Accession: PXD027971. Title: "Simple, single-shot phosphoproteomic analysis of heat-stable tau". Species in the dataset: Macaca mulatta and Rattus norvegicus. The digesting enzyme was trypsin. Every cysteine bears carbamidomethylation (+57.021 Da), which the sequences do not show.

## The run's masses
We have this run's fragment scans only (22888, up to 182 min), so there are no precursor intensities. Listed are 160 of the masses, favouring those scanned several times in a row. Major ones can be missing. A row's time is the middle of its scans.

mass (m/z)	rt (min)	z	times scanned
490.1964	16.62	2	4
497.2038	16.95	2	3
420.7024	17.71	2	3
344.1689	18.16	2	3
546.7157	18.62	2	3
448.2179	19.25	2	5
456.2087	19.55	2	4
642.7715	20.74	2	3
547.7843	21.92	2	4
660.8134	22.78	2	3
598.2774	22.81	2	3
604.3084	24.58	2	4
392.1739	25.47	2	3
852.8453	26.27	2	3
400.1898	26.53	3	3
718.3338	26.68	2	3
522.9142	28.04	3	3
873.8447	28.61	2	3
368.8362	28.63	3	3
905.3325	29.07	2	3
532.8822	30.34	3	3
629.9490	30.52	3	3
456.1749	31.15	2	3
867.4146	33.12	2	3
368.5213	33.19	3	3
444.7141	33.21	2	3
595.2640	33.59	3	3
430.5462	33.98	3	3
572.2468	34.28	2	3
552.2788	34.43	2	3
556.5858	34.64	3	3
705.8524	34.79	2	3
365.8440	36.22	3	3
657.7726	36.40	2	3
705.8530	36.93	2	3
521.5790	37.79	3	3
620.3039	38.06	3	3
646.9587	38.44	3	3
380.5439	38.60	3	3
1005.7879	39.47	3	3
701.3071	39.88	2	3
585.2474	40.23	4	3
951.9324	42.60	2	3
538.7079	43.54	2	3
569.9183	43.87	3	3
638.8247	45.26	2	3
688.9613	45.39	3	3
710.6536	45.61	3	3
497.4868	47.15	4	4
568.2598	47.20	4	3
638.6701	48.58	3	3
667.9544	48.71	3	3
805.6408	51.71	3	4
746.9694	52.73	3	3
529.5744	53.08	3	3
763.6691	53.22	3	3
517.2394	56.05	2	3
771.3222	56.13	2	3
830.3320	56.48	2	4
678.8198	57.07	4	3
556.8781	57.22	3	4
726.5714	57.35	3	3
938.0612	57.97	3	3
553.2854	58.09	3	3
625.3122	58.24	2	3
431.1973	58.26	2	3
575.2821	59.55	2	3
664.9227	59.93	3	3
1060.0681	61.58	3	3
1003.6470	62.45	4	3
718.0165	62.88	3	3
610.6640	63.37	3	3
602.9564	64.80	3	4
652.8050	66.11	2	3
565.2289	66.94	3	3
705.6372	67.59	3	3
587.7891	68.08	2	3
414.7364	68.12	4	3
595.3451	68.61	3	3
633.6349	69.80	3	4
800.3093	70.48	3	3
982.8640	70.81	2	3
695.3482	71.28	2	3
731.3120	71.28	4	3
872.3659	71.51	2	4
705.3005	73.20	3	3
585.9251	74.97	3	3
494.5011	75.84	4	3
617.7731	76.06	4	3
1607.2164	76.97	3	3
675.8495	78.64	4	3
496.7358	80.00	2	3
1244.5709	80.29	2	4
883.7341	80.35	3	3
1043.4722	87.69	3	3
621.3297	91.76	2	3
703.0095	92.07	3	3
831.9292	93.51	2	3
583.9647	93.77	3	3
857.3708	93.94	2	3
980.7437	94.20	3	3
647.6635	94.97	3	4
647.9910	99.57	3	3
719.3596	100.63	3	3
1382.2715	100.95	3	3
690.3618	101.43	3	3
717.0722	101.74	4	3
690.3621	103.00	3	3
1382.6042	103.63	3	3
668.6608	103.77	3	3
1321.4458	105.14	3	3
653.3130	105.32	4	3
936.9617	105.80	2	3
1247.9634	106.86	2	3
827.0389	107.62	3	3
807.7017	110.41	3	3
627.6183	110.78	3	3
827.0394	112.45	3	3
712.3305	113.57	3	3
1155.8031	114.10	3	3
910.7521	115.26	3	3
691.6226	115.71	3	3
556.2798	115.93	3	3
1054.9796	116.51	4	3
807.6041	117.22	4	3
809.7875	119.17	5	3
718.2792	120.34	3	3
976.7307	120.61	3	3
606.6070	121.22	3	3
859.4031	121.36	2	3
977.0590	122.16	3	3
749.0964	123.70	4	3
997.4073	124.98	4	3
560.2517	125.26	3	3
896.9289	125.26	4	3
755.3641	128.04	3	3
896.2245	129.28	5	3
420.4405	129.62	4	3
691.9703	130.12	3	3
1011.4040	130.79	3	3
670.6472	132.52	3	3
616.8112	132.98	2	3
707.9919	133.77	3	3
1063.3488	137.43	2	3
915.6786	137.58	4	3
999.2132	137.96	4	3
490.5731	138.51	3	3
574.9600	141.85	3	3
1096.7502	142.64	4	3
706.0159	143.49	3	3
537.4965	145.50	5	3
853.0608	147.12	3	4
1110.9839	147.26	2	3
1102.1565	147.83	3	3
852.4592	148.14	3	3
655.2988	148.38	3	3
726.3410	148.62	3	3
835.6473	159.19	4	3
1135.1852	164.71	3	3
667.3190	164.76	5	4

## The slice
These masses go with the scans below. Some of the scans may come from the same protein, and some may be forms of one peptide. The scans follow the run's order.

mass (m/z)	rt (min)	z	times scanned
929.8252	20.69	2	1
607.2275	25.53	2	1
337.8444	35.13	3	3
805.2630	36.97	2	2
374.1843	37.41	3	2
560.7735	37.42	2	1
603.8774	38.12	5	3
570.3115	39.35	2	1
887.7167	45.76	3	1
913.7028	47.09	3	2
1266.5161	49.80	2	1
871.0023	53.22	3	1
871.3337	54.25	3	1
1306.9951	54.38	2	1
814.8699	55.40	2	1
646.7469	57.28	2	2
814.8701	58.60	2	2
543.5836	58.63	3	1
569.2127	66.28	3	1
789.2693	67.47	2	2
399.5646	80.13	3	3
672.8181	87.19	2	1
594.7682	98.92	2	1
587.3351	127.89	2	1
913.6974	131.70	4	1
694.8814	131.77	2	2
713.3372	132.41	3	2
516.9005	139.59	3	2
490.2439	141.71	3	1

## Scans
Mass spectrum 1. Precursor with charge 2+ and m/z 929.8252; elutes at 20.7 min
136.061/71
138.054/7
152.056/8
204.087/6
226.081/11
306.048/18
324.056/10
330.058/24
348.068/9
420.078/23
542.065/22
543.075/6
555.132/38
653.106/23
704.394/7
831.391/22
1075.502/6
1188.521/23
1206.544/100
Proposed sequence: ET[+79.9663]EDLDYGET[+79.9663]DFHK (0.55)
Fragment assignments:
mz,ion
555.132,b4
1206.544,y10-H3PO4

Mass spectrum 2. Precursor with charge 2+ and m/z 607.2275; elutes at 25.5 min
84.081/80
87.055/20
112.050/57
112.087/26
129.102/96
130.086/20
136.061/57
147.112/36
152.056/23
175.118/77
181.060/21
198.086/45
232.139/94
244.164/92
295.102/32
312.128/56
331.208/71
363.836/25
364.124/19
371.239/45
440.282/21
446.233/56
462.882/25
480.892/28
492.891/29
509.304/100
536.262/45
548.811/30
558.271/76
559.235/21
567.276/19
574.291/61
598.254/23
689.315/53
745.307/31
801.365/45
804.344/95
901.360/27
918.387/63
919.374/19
Proposed sequence: S[+79.9663]QNDDQDVGR (0.99)
Fragment assignments:
mz,ion
87.055,N immonium
112.087,R-NH3 immonium
175.118,y1
198.086,b2-H3PO4
232.139,y2
312.128,b3-H3PO4
331.208,y3
446.233,y4
574.291,y5
689.315,y6
804.344,y7
901.360,y8-NH3
918.387,y8

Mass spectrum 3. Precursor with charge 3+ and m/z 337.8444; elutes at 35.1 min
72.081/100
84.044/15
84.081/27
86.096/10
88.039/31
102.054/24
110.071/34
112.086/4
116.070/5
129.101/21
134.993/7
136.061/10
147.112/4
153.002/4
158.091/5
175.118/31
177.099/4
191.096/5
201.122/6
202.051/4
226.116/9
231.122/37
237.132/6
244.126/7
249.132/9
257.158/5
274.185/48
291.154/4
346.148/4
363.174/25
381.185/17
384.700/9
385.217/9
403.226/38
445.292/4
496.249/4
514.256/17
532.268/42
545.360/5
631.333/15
Proposed sequence: DKHVEEVR (0.99)
Fragment assignments:
mz,ion
72.081,V immonium
84.044,E-H2O immonium
84.081,K-NH3 immonium
88.039,a1
102.054,E immonium
110.071,H immonium
112.086,R-NH3 immonium
158.091,y1-NH3
175.118,y1
191.096,b3²⁺
226.116,b2-H2O
237.132,int HV
244.126,b2
257.158,y2-NH3
274.185,y2
363.174,b3-H2O
381.185,b3
384.700,y6²⁺
385.217,y3-H2O
403.226,y3
514.256,y4-H2O
532.268,y4
631.333,y5

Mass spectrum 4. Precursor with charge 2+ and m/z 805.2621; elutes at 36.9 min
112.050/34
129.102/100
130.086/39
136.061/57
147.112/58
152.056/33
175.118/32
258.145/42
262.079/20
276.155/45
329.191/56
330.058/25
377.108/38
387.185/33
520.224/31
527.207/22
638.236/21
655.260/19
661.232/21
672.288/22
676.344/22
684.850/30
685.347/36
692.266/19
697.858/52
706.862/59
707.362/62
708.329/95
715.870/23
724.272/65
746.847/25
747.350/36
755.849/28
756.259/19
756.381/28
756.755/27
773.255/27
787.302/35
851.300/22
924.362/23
Proposed sequence: M[+15.9949]NDFHM[+15.9949]S[+79.9663]DDEEK (0.90)
Fragment assignments:
mz,ion
129.102,y1-H2O
130.086,y1-NH3
147.112,y1
258.145,y2-H2O
262.079,b2
276.155,y2
377.108,b3
387.185,y3-H2O
520.224,y4
661.232,b5
756.259,prec-H3PO4²⁺
756.755,prec-H3PO4²⁺ isotope
773.255,prec-CH4SO²⁺
851.300,y7-H3PO4

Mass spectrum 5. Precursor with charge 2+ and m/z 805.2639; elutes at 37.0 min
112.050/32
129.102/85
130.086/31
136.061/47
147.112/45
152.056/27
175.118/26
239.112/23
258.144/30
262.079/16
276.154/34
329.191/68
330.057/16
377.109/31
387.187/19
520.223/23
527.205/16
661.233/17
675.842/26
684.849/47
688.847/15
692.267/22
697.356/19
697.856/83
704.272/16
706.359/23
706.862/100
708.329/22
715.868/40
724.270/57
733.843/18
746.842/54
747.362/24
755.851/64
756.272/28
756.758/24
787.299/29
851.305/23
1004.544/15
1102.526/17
Same precursor as scan 4 and at about the same time. The peaks in common include scan 4's b3, b5, y1, y2 and y4.
Proposed sequence: M[+15.9949]NDFHM[+15.9949]S[+79.9663]DDEEK (0.99)
Fragment assignments:
mz,ion
129.102,y1-H2O
130.086,y1-NH3
147.112,y1
258.144,y2-H2O
276.154,y2
377.109,b3
387.187,y3-H2O
520.223,y4
661.233,b5
704.272,y6-H3PO4
756.272,prec-H3PO4²⁺
851.305,y7-H3PO4

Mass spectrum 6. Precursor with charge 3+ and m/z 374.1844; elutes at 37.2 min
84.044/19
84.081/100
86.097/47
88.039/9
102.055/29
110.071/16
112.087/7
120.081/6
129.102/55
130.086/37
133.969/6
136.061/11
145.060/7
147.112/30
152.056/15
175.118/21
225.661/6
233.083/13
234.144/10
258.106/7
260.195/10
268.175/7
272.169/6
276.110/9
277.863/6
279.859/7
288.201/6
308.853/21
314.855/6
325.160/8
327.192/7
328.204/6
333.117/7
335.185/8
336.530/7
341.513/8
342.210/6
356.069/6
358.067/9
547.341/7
Proposed sequence: KS[+79.9663]HEAEVLK (0.90)
Fragment assignments:
mz,ion
84.044,E-H2O immonium
84.081,K-NH3 immonium
86.097,L/I immonium
102.055,E immonium
110.071,H immonium
129.102,y1-H2O
130.086,y1-NH3
147.112,y1
260.195,y2
335.185,b3-H3PO4

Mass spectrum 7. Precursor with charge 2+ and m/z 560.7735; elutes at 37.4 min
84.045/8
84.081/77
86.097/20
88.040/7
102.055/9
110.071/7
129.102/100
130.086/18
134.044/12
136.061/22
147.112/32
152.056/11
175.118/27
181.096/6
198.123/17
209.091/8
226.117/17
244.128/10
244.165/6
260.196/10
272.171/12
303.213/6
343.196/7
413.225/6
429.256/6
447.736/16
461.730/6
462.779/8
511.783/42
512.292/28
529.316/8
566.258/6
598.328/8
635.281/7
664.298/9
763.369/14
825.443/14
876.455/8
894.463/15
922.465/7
Proposed sequence: KS[+79.9663]HEAEVLK (0.99)
Fragment assignments:
mz,ion
84.045,E-H2O immonium
84.081,K-NH3 immonium
86.097,L/I immonium
102.055,E immonium
110.071,H immonium
129.102,y1-H2O
130.086,y1-NH3
147.112,y1
198.123,b2-H3PO4
260.196,y2
413.225,y7²⁺
447.736,y8-H3PO4²⁺
511.783,prec-H3PO4²⁺
664.298,b6-H3PO4
763.369,b7-H3PO4
825.443,y7
876.455,b8-H3PO4
894.463,y8-H3PO4

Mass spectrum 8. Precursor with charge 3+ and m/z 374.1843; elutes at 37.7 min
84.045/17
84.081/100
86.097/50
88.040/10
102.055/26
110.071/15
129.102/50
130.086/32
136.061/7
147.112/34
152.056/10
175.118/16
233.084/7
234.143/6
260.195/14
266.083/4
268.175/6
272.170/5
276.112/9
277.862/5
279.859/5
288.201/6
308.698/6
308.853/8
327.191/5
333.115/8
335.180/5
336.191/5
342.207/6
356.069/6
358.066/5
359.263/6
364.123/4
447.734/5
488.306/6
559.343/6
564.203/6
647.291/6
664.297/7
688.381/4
Proposed sequence: KS[+79.9663]HEAEVLK (0.99)
Fragment assignments:
mz,ion
84.045,E-H2O immonium
84.081,K-NH3 immonium
86.097,L/I immonium
102.055,E immonium
110.071,H immonium
129.102,y1-H2O
130.086,y1-NH3
147.112,y1
260.195,y2
335.180,b3-H3PO4
359.263,y3
447.734,y8-H3PO4²⁺
488.306,y4
559.343,y5
664.297,b6-H3PO4
688.381,y6

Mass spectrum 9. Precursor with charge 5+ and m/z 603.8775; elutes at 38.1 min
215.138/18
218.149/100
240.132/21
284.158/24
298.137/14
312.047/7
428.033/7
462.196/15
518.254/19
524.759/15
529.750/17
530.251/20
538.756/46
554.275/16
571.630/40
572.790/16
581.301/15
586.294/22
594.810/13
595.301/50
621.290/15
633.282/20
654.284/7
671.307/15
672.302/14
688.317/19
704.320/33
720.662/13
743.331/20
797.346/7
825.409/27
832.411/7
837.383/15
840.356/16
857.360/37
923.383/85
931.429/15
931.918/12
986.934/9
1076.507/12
Proposed sequence: unidentified

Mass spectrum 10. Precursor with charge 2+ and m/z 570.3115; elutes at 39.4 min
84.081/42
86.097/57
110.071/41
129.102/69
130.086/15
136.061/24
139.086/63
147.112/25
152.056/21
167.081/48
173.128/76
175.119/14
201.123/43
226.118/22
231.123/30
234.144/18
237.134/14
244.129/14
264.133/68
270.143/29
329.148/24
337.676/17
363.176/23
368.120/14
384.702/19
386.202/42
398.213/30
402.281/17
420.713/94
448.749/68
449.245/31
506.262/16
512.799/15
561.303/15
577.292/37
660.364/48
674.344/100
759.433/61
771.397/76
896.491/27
Compared with scan 3, the neutral mass is about 128.10 Da heavier. Recurring here: scan 3's b2. Moved by the same mass, divided by the ion's charge: scan 3's y2 to 402.281 (y3 here), y4 to 660.364 (y5 here), y5 to 759.433 (y6 here), y6²⁺ to 448.749 (y7²⁺ here).
Proposed sequence: DKHVEEVRK (0.99)
Fragment assignments:
mz,ion
84.081,K-NH3 immonium
110.071,H immonium
129.102,y1-H2O
130.086,y1-NH3
147.112,y1
226.118,b2-H2O
244.129,b2
363.176,b3-H2O
402.281,y3
448.749,y7²⁺
512.799,y8²⁺
561.303,prec-H2O²⁺
660.364,y5
759.433,y6
896.491,y7

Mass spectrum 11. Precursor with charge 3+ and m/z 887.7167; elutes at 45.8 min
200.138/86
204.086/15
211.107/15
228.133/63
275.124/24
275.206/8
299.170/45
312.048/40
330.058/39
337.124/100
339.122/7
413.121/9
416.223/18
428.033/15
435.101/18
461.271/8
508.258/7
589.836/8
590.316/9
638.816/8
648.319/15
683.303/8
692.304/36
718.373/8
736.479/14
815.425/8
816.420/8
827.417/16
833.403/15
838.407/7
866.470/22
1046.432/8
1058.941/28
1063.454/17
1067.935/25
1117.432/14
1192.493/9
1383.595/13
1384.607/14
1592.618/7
Proposed sequence: NLAKPGVTSTS[+79.9663]DSEEDDDQEGEKK as its M+2 isotope (0.30) / NLAKPGVTSTSDS[+79.9663]EEDDDQEGEKK as its M+2 isotope (0.30) / NLAKPGVTS[+79.9663]TSDSEEDDDQEGEKK as its M+2 isotope (0.15) / NLAKPGVT[+79.9663]STSDSEEDDDQEGEKK as its M+2 isotope (0.05)
Fragment assignments for the first candidate:
mz,ion
200.138,a2
211.107,b2-NH3
228.133,b2
275.206,y2
299.170,b3
461.271,y4
590.316,y5
718.373,y6
833.403,y7
1046.432,y9-NH3
1063.454,y9
1067.935,y20-H3PO4²⁺
1192.493,y10
1592.618,y14-H3PO4

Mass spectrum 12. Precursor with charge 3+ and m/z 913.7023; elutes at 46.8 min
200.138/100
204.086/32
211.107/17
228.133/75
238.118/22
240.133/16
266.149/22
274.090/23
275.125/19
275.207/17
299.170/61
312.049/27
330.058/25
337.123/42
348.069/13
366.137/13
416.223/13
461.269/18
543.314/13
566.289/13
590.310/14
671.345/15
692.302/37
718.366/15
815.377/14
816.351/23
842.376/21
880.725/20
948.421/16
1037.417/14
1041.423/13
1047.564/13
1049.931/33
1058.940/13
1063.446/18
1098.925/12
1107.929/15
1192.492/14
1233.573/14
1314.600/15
Proposed sequence: NLAKPGVTS[+79.9663]TS[+79.9663]DSEEDDDQEGEKK (0.15) / NLAKPGVTSTS[+79.9663]DS[+79.9663]EEDDDQEGEKK (0.15) / NLAKPGVTS[+79.9663]TSDS[+79.9663]EEDDDQEGEKK (0.10) / NLAKPGVT[+79.9663]S[+79.9663]TSDSEEDDDQEGEKK (0.10)
Fragment assignments for the first candidate:
mz,ion
200.138,a2
211.107,b2-NH3
228.133,b2
275.207,y2
299.170,b3
461.269,y4
590.310,y5
718.366,y6
815.377,y7-H2O
948.421,y8
1063.446,y9
1107.929,y20-H3PO4²⁺
1192.492,y10

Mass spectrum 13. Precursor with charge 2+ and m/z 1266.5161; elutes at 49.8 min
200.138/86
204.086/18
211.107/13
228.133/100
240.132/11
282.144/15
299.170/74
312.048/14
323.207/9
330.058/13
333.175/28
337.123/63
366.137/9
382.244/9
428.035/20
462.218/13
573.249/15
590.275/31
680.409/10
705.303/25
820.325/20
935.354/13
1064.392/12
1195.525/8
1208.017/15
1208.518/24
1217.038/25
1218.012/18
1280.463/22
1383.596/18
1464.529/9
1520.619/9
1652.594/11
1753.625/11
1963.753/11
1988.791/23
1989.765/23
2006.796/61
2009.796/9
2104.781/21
Proposed sequence: NLAKPGVTSTS[+79.9663]DSEEDDDQEGEK as its M+1 isotope (0.60) / NLAKPGVTS[+79.9663]TSDSEEDDDQEGEK as its M+1 isotope (0.15) / NLAKPGVTST[+79.9663]SDSEEDDDQEGEK as its M+1 isotope (0.15)
Fragment assignments for the first candidate:
mz,ion
200.138,a2
211.107,b2-NH3
228.133,b2
282.144,b3-NH3
299.170,b3
333.175,y3
382.244,int KPGV
462.218,y4
573.249,y5-NH3
590.275,y5
680.409,b7
705.303,y6
820.325,y7
935.354,y8
1064.392,y9
1217.038,prec-H3PO4²⁺
1280.463,y11
1464.529,y13-H3PO4
1652.594,y15-H3PO4
1753.625,y16-H3PO4
2006.796,y19-H3PO4
2104.781,y19

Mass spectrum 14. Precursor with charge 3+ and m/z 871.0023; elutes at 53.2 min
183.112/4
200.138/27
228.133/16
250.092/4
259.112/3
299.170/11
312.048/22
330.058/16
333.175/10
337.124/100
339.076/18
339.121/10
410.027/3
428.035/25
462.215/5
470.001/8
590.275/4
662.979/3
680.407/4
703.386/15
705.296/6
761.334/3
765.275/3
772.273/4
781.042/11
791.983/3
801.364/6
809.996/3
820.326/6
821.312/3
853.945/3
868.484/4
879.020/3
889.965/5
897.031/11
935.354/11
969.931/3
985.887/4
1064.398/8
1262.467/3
Proposed sequence: NLAKPGVTSTS[+79.9663]DS[+79.9663]EEDDDQEGEK (0.50) / NLAKPGVTST[+79.9663]SDS[+79.9663]EEDDDQEGEK (0.20) / NLAKPGVTST[+79.9663]S[+79.9663]DSEEDDDQEGEK (0.10) / NLAKPGVTS[+79.9663]TSDS[+79.9663]EEDDDQEGEK (0.05)
Fragment assignments for the first candidate:
mz,ion
200.138,a2
228.133,b2
299.170,b3
333.175,y3
462.215,y4
590.275,y5
680.407,b7
705.296,y6
820.326,y7
868.484,b9
935.354,y8
1064.398,y9
1262.467,y11-H3PO4

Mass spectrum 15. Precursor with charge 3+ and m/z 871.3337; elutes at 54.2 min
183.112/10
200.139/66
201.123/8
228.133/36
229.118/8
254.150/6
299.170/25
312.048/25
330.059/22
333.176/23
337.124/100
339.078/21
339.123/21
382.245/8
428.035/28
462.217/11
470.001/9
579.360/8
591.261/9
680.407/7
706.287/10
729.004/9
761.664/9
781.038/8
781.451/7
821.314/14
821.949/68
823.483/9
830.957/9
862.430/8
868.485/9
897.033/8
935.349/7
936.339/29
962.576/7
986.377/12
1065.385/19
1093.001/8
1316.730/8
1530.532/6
Proposed sequence: NLAKPGVTST[+79.9663]S[+79.9663]DSEEDDDQ[+0.9840]EGEK (0.90)
Fragment assignments:
mz,ion
200.139,a2
228.133,b2
254.150,b5-NH3²⁺
299.170,b3
333.176,y3
382.245,int KPGV
462.217,y4
591.261,y5
680.407,b7
706.287,y6
781.451,b8
821.314,y7
868.485,b9
936.339,y8
1065.385,y9

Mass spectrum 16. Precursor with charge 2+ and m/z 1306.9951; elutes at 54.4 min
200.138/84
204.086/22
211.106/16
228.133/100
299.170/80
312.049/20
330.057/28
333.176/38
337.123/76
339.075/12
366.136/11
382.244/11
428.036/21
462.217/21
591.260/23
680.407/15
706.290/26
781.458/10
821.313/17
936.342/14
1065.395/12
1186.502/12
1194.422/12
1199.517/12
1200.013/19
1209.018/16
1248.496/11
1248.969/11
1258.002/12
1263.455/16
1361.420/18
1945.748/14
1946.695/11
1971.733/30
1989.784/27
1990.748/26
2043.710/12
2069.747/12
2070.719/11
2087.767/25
Proposed sequence: NLAKPGVTS[+79.9663]T[+79.9663]SDSEEDDDQ[+0.9840]EGEK as its M+1 isotope (0.90)
Fragment assignments:
mz,ion
200.138,a2
211.106,b2-NH3
228.133,b2
299.170,b3
333.176,y3
382.244,int KPGV
462.217,y4
591.260,y5
680.407,b7
706.290,y6
781.458,b8
821.313,y7
936.342,y8
1194.422,y10
1263.455,y11-H2O

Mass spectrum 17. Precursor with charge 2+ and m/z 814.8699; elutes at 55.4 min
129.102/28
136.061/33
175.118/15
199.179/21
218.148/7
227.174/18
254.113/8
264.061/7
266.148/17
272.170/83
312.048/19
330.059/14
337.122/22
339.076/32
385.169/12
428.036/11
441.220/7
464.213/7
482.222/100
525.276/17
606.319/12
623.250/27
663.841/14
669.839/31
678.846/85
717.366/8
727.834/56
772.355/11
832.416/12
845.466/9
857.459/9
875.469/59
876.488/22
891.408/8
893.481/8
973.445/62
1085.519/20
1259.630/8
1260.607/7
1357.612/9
Proposed sequence: SSPPATDPGPVPSS[+79.9663]PR (0.85) / SSPPATDPGPVPS[+79.9663]SPR (0.05)
Fragment assignments for the first candidate:
mz,ion
175.118,y1
254.113,b3-H2O
266.148,int PPA
272.170,y2
385.169,int PATD
482.222,int PPATD
525.276,y5-H3PO4
623.250,y5
678.846,y14-H3PO4²⁺
727.834,y14²⁺
875.469,y9-H3PO4
973.445,y9
1085.519,b12-H2O
1259.630,y13-H3PO4
1357.612,y13

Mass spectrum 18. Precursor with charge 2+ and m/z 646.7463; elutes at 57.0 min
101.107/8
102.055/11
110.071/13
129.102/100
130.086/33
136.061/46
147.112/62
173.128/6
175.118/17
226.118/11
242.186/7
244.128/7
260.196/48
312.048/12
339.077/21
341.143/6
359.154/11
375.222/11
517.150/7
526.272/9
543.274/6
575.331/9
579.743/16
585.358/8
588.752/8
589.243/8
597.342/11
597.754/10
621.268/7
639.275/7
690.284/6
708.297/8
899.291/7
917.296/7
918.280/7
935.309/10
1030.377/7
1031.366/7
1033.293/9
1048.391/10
Proposed sequence: EDPS[+79.9663]S[+79.9663]NKDLK (0.90)
Fragment assignments:
mz,ion
101.107,K immonium
102.055,a1
129.102,y1-H2O
130.086,y1-NH3
147.112,y1
242.186,y2-H2O
260.196,y2
375.222,y3
517.150,b8²⁺
597.754,prec-H3PO4²⁺
918.280,b7
935.309,b8-H3PO4
1031.366,y8-NH3
1033.293,b8
1048.391,y8

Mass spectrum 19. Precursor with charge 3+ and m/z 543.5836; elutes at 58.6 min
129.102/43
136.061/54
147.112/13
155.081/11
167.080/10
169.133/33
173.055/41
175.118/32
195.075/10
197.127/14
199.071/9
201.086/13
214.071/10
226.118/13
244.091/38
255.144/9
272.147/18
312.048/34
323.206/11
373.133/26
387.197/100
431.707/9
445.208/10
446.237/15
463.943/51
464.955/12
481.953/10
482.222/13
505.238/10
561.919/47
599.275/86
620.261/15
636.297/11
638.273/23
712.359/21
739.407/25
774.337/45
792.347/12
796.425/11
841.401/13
Proposed sequence: SS[+79.9663]PPATDPGPVPSSPR (0.50) / S[+79.9663]SPPATDPGPVPSSPR (0.25) / SSPPAT[+79.9663]DPGPVPSSPR (0.15)
Fragment assignments for the first candidate:
mz,ion
175.118,y1
255.144,y2-NH3
272.147,y5²⁺
446.237,y4
638.273,b7-H3PO4
739.407,y7
792.347,b9-H3PO4
796.425,y8

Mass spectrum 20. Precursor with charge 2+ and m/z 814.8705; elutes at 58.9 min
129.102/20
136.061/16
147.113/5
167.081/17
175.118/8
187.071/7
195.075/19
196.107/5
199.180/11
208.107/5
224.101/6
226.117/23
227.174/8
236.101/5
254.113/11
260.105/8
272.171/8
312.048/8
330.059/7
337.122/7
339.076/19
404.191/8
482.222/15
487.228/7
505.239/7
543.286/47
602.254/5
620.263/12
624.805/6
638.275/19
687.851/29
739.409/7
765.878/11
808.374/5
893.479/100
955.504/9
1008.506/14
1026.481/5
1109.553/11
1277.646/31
Proposed sequence: SS[+79.9663]PPATDPGPVPSSPR (0.75) / S[+79.9663]SPPATDPGPVPSSPR (0.25)
Fragment assignments for the first candidate:
mz,ion
175.118,y1
254.113,b3-H3PO4
272.171,y2
482.222,int PPATD
543.286,y5
638.275,b7-H3PO4
687.851,y14²⁺
739.409,y7
765.878,prec-H3PO4²⁺
893.479,y9
1008.506,y10
1109.553,y11
1277.646,y13

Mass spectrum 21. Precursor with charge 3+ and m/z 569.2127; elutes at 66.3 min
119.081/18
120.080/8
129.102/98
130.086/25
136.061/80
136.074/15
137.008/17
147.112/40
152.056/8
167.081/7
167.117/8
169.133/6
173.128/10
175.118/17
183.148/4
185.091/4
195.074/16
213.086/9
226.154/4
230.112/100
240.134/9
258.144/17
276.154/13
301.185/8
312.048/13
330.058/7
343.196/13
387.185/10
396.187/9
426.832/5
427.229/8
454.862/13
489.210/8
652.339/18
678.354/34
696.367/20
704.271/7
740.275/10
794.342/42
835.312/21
Proposed sequence: KMNDFHMS[+79.9663]DDEEK (0.99)
Fragment assignments:
mz,ion
120.080,F immonium
129.102,y1-H2O
130.086,y1-NH3
147.112,y1
258.144,y2-H2O
276.154,y2
387.185,y3-H2O
489.210,b4
704.271,y6-H3PO4
740.275,y12-H3PO4²⁺
835.312,y7-H3PO4

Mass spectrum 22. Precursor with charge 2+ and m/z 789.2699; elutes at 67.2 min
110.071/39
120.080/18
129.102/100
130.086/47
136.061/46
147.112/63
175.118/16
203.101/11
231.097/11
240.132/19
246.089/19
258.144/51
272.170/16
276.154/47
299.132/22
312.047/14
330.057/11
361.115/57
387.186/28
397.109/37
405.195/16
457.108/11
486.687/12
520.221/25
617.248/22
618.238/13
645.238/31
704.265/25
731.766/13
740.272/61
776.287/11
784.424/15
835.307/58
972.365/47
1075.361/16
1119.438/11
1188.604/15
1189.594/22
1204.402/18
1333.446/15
Against scan 4, this peptide measures about 31.98 Da lighter. Shared peaks include scan 4's y1, y2 and y4.
Proposed sequence: MNDFHMS[+79.9663]DDEEK (0.99)
Fragment assignments:
mz,ion
110.071,H immonium
120.080,F immonium
129.102,y1-H2O
130.086,y1-NH3
147.112,y1
246.089,b2
258.144,y2-H2O
276.154,y2
361.115,b3
387.186,y3-H2O
405.195,y3
486.687,y8-H3PO4²⁺
520.221,y4
617.248,a5
645.238,b5
704.265,y6-H3PO4
740.272,prec-H3PO4²⁺
776.287,b6
835.307,y7-H3PO4
972.365,y8-H3PO4
1075.361,b9-H3PO4
1119.438,y9-H3PO4
1204.402,b10-H3PO4
1333.446,b11-H3PO4

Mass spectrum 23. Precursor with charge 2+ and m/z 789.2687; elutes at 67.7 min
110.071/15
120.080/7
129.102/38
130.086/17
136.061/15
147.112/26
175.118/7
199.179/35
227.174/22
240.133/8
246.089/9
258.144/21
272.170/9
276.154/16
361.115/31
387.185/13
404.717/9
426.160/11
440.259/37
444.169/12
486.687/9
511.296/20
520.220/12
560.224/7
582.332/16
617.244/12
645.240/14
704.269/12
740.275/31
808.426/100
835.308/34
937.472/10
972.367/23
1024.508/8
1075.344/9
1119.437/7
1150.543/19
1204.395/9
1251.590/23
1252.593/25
The same precursor as scan 22. Recurring here: scan 22's b2, b3, b5, y1, y2 and y4.
Proposed sequence: MNDFHMS[+79.9663]DDEEK (0.99)
Fragment assignments:
mz,ion
110.071,H immonium
120.080,F immonium
129.102,y1-H2O
130.086,y1-NH3
147.112,y1
246.089,b2
258.144,y2-H2O
276.154,y2
361.115,b3
387.185,y3-H2O
486.687,y8-H3PO4²⁺
520.220,y4
560.224,y9-H3PO4²⁺
617.244,a5
645.240,b5
704.269,y6-H3PO4
740.275,prec-H3PO4²⁺
835.308,y7-H3PO4
972.367,y8-H3PO4
1075.344,b9-H3PO4
1119.437,y9-H3PO4
1204.395,b10-H3PO4

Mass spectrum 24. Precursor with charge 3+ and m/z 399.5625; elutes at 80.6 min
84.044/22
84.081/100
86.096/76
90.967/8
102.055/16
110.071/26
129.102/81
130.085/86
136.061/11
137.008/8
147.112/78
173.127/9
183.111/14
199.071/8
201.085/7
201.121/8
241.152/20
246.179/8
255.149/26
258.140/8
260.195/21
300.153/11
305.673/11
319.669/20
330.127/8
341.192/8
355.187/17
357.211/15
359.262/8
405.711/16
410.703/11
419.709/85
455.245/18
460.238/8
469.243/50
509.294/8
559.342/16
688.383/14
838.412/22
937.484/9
Compared with scan 8, the neutral mass is about 76.13 Da heavier. The peaks in common include scan 8's y1, y2, y3, y5 and y6.
Proposed sequence: RKSHEAEVLK (0.99)
Fragment assignments:
mz,ion
84.044,E-H2O immonium
84.081,K-NH3 immonium
86.096,L/I immonium
102.055,E immonium
110.071,H immonium
129.102,y1-H2O
130.085,y1-NH3
147.112,y1
201.085,int EA
255.149,b4²⁺
260.195,y2
300.153,int AEV
319.669,b5²⁺
330.127,int EAE
355.187,b6²⁺
359.262,y3
410.703,b7-H2O²⁺
419.709,b7²⁺
460.238,b8-H2O²⁺
469.243,b8²⁺
509.294,b4
559.342,y5
688.383,y6
838.412,b7
937.484,b8

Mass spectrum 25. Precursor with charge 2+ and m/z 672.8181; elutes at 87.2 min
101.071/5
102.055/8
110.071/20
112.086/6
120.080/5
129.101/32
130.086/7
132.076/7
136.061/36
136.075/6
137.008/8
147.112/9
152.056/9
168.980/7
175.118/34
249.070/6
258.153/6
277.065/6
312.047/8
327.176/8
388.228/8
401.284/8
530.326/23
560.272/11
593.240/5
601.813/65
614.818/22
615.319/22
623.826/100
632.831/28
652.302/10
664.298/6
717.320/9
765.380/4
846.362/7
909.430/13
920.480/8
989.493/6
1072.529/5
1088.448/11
Proposed sequence: RTS[+79.9663]FQDELIR (0.98)
Fragment assignments:
mz,ion
101.071,Q immonium
102.055,E immonium
112.086,R-NH3 immonium
120.080,F immonium
175.118,y1
258.153,b2
327.176,b3-H3PO4
401.284,y3
530.326,y4
623.826,prec-H3PO4²⁺
664.298,prec-NH3²⁺
717.320,b6-H3PO4
846.362,b7-H3PO4
920.480,y7
989.493,y8-H3PO4
1072.529,b9-H3PO4

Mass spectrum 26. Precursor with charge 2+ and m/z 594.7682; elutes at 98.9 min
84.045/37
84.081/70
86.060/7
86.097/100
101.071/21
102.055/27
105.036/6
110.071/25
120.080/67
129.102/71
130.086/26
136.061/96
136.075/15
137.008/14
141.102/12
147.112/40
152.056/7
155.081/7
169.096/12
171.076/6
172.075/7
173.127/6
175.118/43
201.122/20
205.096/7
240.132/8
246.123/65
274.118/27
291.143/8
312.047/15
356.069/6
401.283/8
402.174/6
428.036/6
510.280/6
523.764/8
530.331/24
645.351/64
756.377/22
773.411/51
Against scan 25, this peptide measures about 156.10 Da lighter. The peaks in common include scan 25's y1, y3 and y4.
Proposed sequence: TS[+79.9663]FQDELIR (0.80) / T[+79.9663]SFQDELIR (0.15)
Fragment assignments for the first candidate:
mz,ion
84.045,E-H2O immonium
86.097,L/I immonium
101.071,Q immonium
102.055,E immonium
120.080,F immonium
171.076,b2-H3PO4
175.118,y1
401.283,y3
530.331,y4
645.351,y5
756.377,y6-NH3
773.411,y6

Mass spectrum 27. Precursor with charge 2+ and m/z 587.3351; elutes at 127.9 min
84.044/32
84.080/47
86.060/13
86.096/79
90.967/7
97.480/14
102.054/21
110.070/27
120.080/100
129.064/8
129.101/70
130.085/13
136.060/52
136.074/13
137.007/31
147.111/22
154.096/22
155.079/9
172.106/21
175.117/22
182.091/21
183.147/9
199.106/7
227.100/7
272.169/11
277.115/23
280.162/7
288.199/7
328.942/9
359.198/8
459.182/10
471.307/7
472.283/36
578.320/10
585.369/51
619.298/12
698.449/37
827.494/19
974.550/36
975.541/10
Proposed sequence: QAFELILSPR (0.99)
Fragment assignments:
mz,ion
84.044,E-H2O immonium
86.096,L/I immonium
102.054,E immonium
120.080,F immonium
172.106,a2
175.117,y1
182.091,b2-H2O
272.169,y2
277.115,int FE
359.198,y3
459.182,b4-NH3
472.283,y4
578.320,prec-H2O²⁺
585.369,y5
698.449,y6
827.494,y7
974.550,y8

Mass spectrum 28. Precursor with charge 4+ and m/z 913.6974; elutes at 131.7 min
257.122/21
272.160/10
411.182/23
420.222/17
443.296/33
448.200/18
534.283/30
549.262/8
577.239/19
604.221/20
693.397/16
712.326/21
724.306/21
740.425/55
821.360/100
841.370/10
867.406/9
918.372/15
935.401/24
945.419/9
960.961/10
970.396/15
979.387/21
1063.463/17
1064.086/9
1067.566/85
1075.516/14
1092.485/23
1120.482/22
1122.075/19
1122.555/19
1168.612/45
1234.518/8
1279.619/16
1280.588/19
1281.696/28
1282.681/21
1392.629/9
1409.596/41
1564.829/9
Proposed sequence: EKGGFTEDDLTTDPLLSTS[+79.9663]PSVITPTEPAEPAKK (0.65) / EKGGFTEDDLTTDPLLS[+79.9663]TSPSVITPTEPAEPAKK (0.15) / EKGGFTEDDLTTDPLLST[+79.9663]SPSVITPTEPAEPAKK (0.05)
Fragment assignments for the first candidate:
mz,ion
443.296,y4
534.283,y10²⁺
740.425,y7
960.961,b18²⁺
979.387,b9
1067.566,y10
1092.485,b10
1122.075,y21²⁺
1168.612,y11
1281.696,y12
1409.596,b13
1564.829,y15

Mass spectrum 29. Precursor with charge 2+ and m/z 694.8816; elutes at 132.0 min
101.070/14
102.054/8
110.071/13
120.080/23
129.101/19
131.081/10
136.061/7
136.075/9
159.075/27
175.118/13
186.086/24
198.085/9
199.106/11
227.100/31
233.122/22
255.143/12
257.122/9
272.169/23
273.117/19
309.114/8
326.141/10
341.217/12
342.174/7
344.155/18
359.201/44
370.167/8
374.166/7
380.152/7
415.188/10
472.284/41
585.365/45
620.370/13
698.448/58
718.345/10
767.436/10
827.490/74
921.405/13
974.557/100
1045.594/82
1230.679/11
Compared with scan 27, the neutral mass is about 215.09 Da heavier. Recurring here: that scan's y1, y2, y3, y4, y5, y6, y7 and y8.
Proposed sequence: ASGQAFELILSPR (0.99)
Fragment assignments:
mz,ion
101.070,Q immonium
102.054,E immonium
120.080,F immonium
131.081,a2
159.075,b2
175.118,y1
186.086,int GQ
198.085,b3-H2O
255.143,y2-NH3
257.122,int GQA
272.169,y2
273.117,int SGQ
326.141,b4-H2O
341.217,y6-NH3²⁺
342.174,y3-NH3
344.155,b4
359.201,y3
415.188,b5
472.284,y4
585.365,y5
698.448,y6
827.490,y7
974.557,y8
1045.594,y9
1230.679,y11

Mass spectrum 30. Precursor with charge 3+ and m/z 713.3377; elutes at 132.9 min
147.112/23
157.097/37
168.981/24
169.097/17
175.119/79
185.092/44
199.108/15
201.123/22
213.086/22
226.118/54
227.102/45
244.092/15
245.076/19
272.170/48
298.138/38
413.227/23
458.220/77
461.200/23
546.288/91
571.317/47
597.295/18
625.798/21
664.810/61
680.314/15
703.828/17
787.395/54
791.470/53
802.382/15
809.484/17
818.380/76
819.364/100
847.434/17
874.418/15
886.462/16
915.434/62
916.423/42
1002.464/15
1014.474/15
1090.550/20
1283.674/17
Proposed sequence: QFVRYDNDAENPRMEPR as its M+1 isotope (0.30) / GTLEVAGASESKWMCSPGNR as its M+1 isotope (0.20)
Fragment assignments for the first candidate:
mz,ion
175.119,y1
272.170,y2
664.810,y11²⁺

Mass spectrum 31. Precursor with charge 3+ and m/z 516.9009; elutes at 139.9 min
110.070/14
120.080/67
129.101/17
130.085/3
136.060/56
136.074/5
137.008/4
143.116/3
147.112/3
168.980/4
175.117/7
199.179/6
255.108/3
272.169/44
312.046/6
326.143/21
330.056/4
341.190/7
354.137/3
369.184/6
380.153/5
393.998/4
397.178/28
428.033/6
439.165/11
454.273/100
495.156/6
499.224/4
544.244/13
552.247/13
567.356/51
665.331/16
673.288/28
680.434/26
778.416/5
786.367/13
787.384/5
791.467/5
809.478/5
Proposed sequence: AS[+79.9663]GQAFELILS[+79.9663]PR (0.99)
Fragment assignments:
mz,ion
120.080,F immonium
175.117,y1
272.169,y2
326.143,b4-H3PO4
341.190,y3-H3PO4
397.178,b5-H3PO4
439.165,y3
454.273,y4-H3PO4
495.156,b5
544.244,b6-H3PO4
552.247,y4
567.356,y5-H3PO4
665.331,y5
673.288,b7-H3PO4
680.434,y6-H3PO4
778.416,y6
786.367,b8-H3PO4
809.478,y7-H3PO4

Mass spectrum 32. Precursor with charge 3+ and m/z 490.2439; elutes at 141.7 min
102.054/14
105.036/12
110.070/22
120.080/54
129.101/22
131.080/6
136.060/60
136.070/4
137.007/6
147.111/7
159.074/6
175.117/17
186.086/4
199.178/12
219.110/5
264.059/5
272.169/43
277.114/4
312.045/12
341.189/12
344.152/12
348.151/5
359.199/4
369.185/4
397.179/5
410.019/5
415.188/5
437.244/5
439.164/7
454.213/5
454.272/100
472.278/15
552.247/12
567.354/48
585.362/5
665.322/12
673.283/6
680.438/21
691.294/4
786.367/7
Relative to scan 31, the neutral mass is about 79.97 Da lighter. Recurring here: that scan's y1, y2, y3 and y4. Moved by the same mass: scan 31's b5 to 415.188.
Proposed sequence: ASGQAFELILS[+79.9663]PR (0.99)
Fragment assignments:
mz,ion
102.054,E immonium
120.080,F immonium
131.080,a2
159.074,b2
175.117,y1
186.086,int GQ
219.110,int AF
272.169,y2
277.114,int FE
341.189,y3-H3PO4
344.152,b4
348.151,int AFE
397.179,b5-H2O
415.188,b5
439.164,y3
454.272,y4-H3PO4
552.247,y4
567.354,y5-H3PO4
673.283,b7-H2O
680.438,y6-H3PO4
691.294,b7
786.367,b8-H2O

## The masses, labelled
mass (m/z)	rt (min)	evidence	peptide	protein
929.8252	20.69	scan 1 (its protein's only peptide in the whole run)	ET[+79.9663]EDLDYGET[+79.9663]DFHK (uncertain)	Transmembrane protein 40 (G7MKP3), if the peptide is right (rests on one peptide)
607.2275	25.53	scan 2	S[+79.9663]QNDDQDVGR	Map9
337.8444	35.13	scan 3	DKHVEEVR	Stmn1
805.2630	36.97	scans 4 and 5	M[+15.9949]NDFHM[+15.9949]S[+79.9663]DDEEK	Map9
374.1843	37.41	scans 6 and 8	KS[+79.9663]HEAEVLK	Stmn1
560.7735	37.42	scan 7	KS[+79.9663]HEAEVLK	Stmn1
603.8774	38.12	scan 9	no label	-
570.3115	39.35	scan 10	DKHVEEVRK	Stmn1
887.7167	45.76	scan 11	NLAKPGVTSTS[+79.9663]DSEEDDDQEGEKK as its M+2 isotope (only a guess)	Psip1, if the peptide is right
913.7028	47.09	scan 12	NLAKPGVTS[+79.9663]TS[+79.9663]DSEEDDDQEGEKK (only a guess)	Psip1, if the peptide is right
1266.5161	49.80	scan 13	NLAKPGVTSTS[+79.9663]DSEEDDDQEGEK as its M+1 isotope (site uncertain)	Psip1
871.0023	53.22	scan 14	NLAKPGVTSTS[+79.9663]DS[+79.9663]EEDDDQEGEK (site uncertain)	Psip1
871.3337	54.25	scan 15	NLAKPGVTST[+79.9663]S[+79.9663]DSEEDDDQ[+0.9840]EGEK	Psip1
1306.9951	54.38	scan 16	NLAKPGVTS[+79.9663]T[+79.9663]SDSEEDDDQ[+0.9840]EGEK as its M+1 isotope	Psip1
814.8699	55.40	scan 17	SSPPATDPGPVPSS[+79.9663]PR (site uncertain)	Ubxn1
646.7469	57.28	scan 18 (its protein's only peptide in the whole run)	EDPS[+79.9663]S[+79.9663]NKDLK	DENND5A (rests on one peptide)
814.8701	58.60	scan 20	SS[+79.9663]PPATDPGPVPSSPR (site uncertain)	Ubxn1
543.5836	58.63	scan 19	SS[+79.9663]PPATDPGPVPSSPR (site uncertain)	Ubxn1
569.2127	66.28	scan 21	KMNDFHMS[+79.9663]DDEEK	Map9
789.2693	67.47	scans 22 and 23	MNDFHMS[+79.9663]DDEEK	Map9
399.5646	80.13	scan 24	RKSHEAEVLK	Stmn1
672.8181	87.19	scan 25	RTS[+79.9663]FQDELIR	Map9
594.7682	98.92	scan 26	TS[+79.9663]FQDELIR (site uncertain)	Map9
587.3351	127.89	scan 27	QAFELILSPR	Stmn1
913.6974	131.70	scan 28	EKGGFTEDDLTTDPLLSTS[+79.9663]PSVITPTEPAEPAKK (site uncertain)	Map9
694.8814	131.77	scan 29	ASGQAFELILSPR	Stmn1
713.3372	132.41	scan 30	QFVRYDNDAENPRMEPR as its M+1 isotope (only a guess)	-
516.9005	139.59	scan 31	AS[+79.9663]GQAFELILS[+79.9663]PR	Stmn1
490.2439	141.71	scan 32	ASGQAFELILS[+79.9663]PR	Stmn1

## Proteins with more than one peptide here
- Scans 2, 4, 5, 21, 22, 23, 25, 26 and 28: 6 peptides of Microtubule-associated protein 9 (Map9, D3ZAG3, Rattus norvegicus). These scans cover residues 21-30, 72-84, 132-141 and 317-350 of its 646 residues.
- Scans 3, 6, 7, 8, 10, 24, 27, 29, 31 and 32: 6 peptides of Stathmin (Stmn1, P13668, Rattus norvegicus). These scans cover residues 15-27, 61-70 and 127-135 of its 149 residues.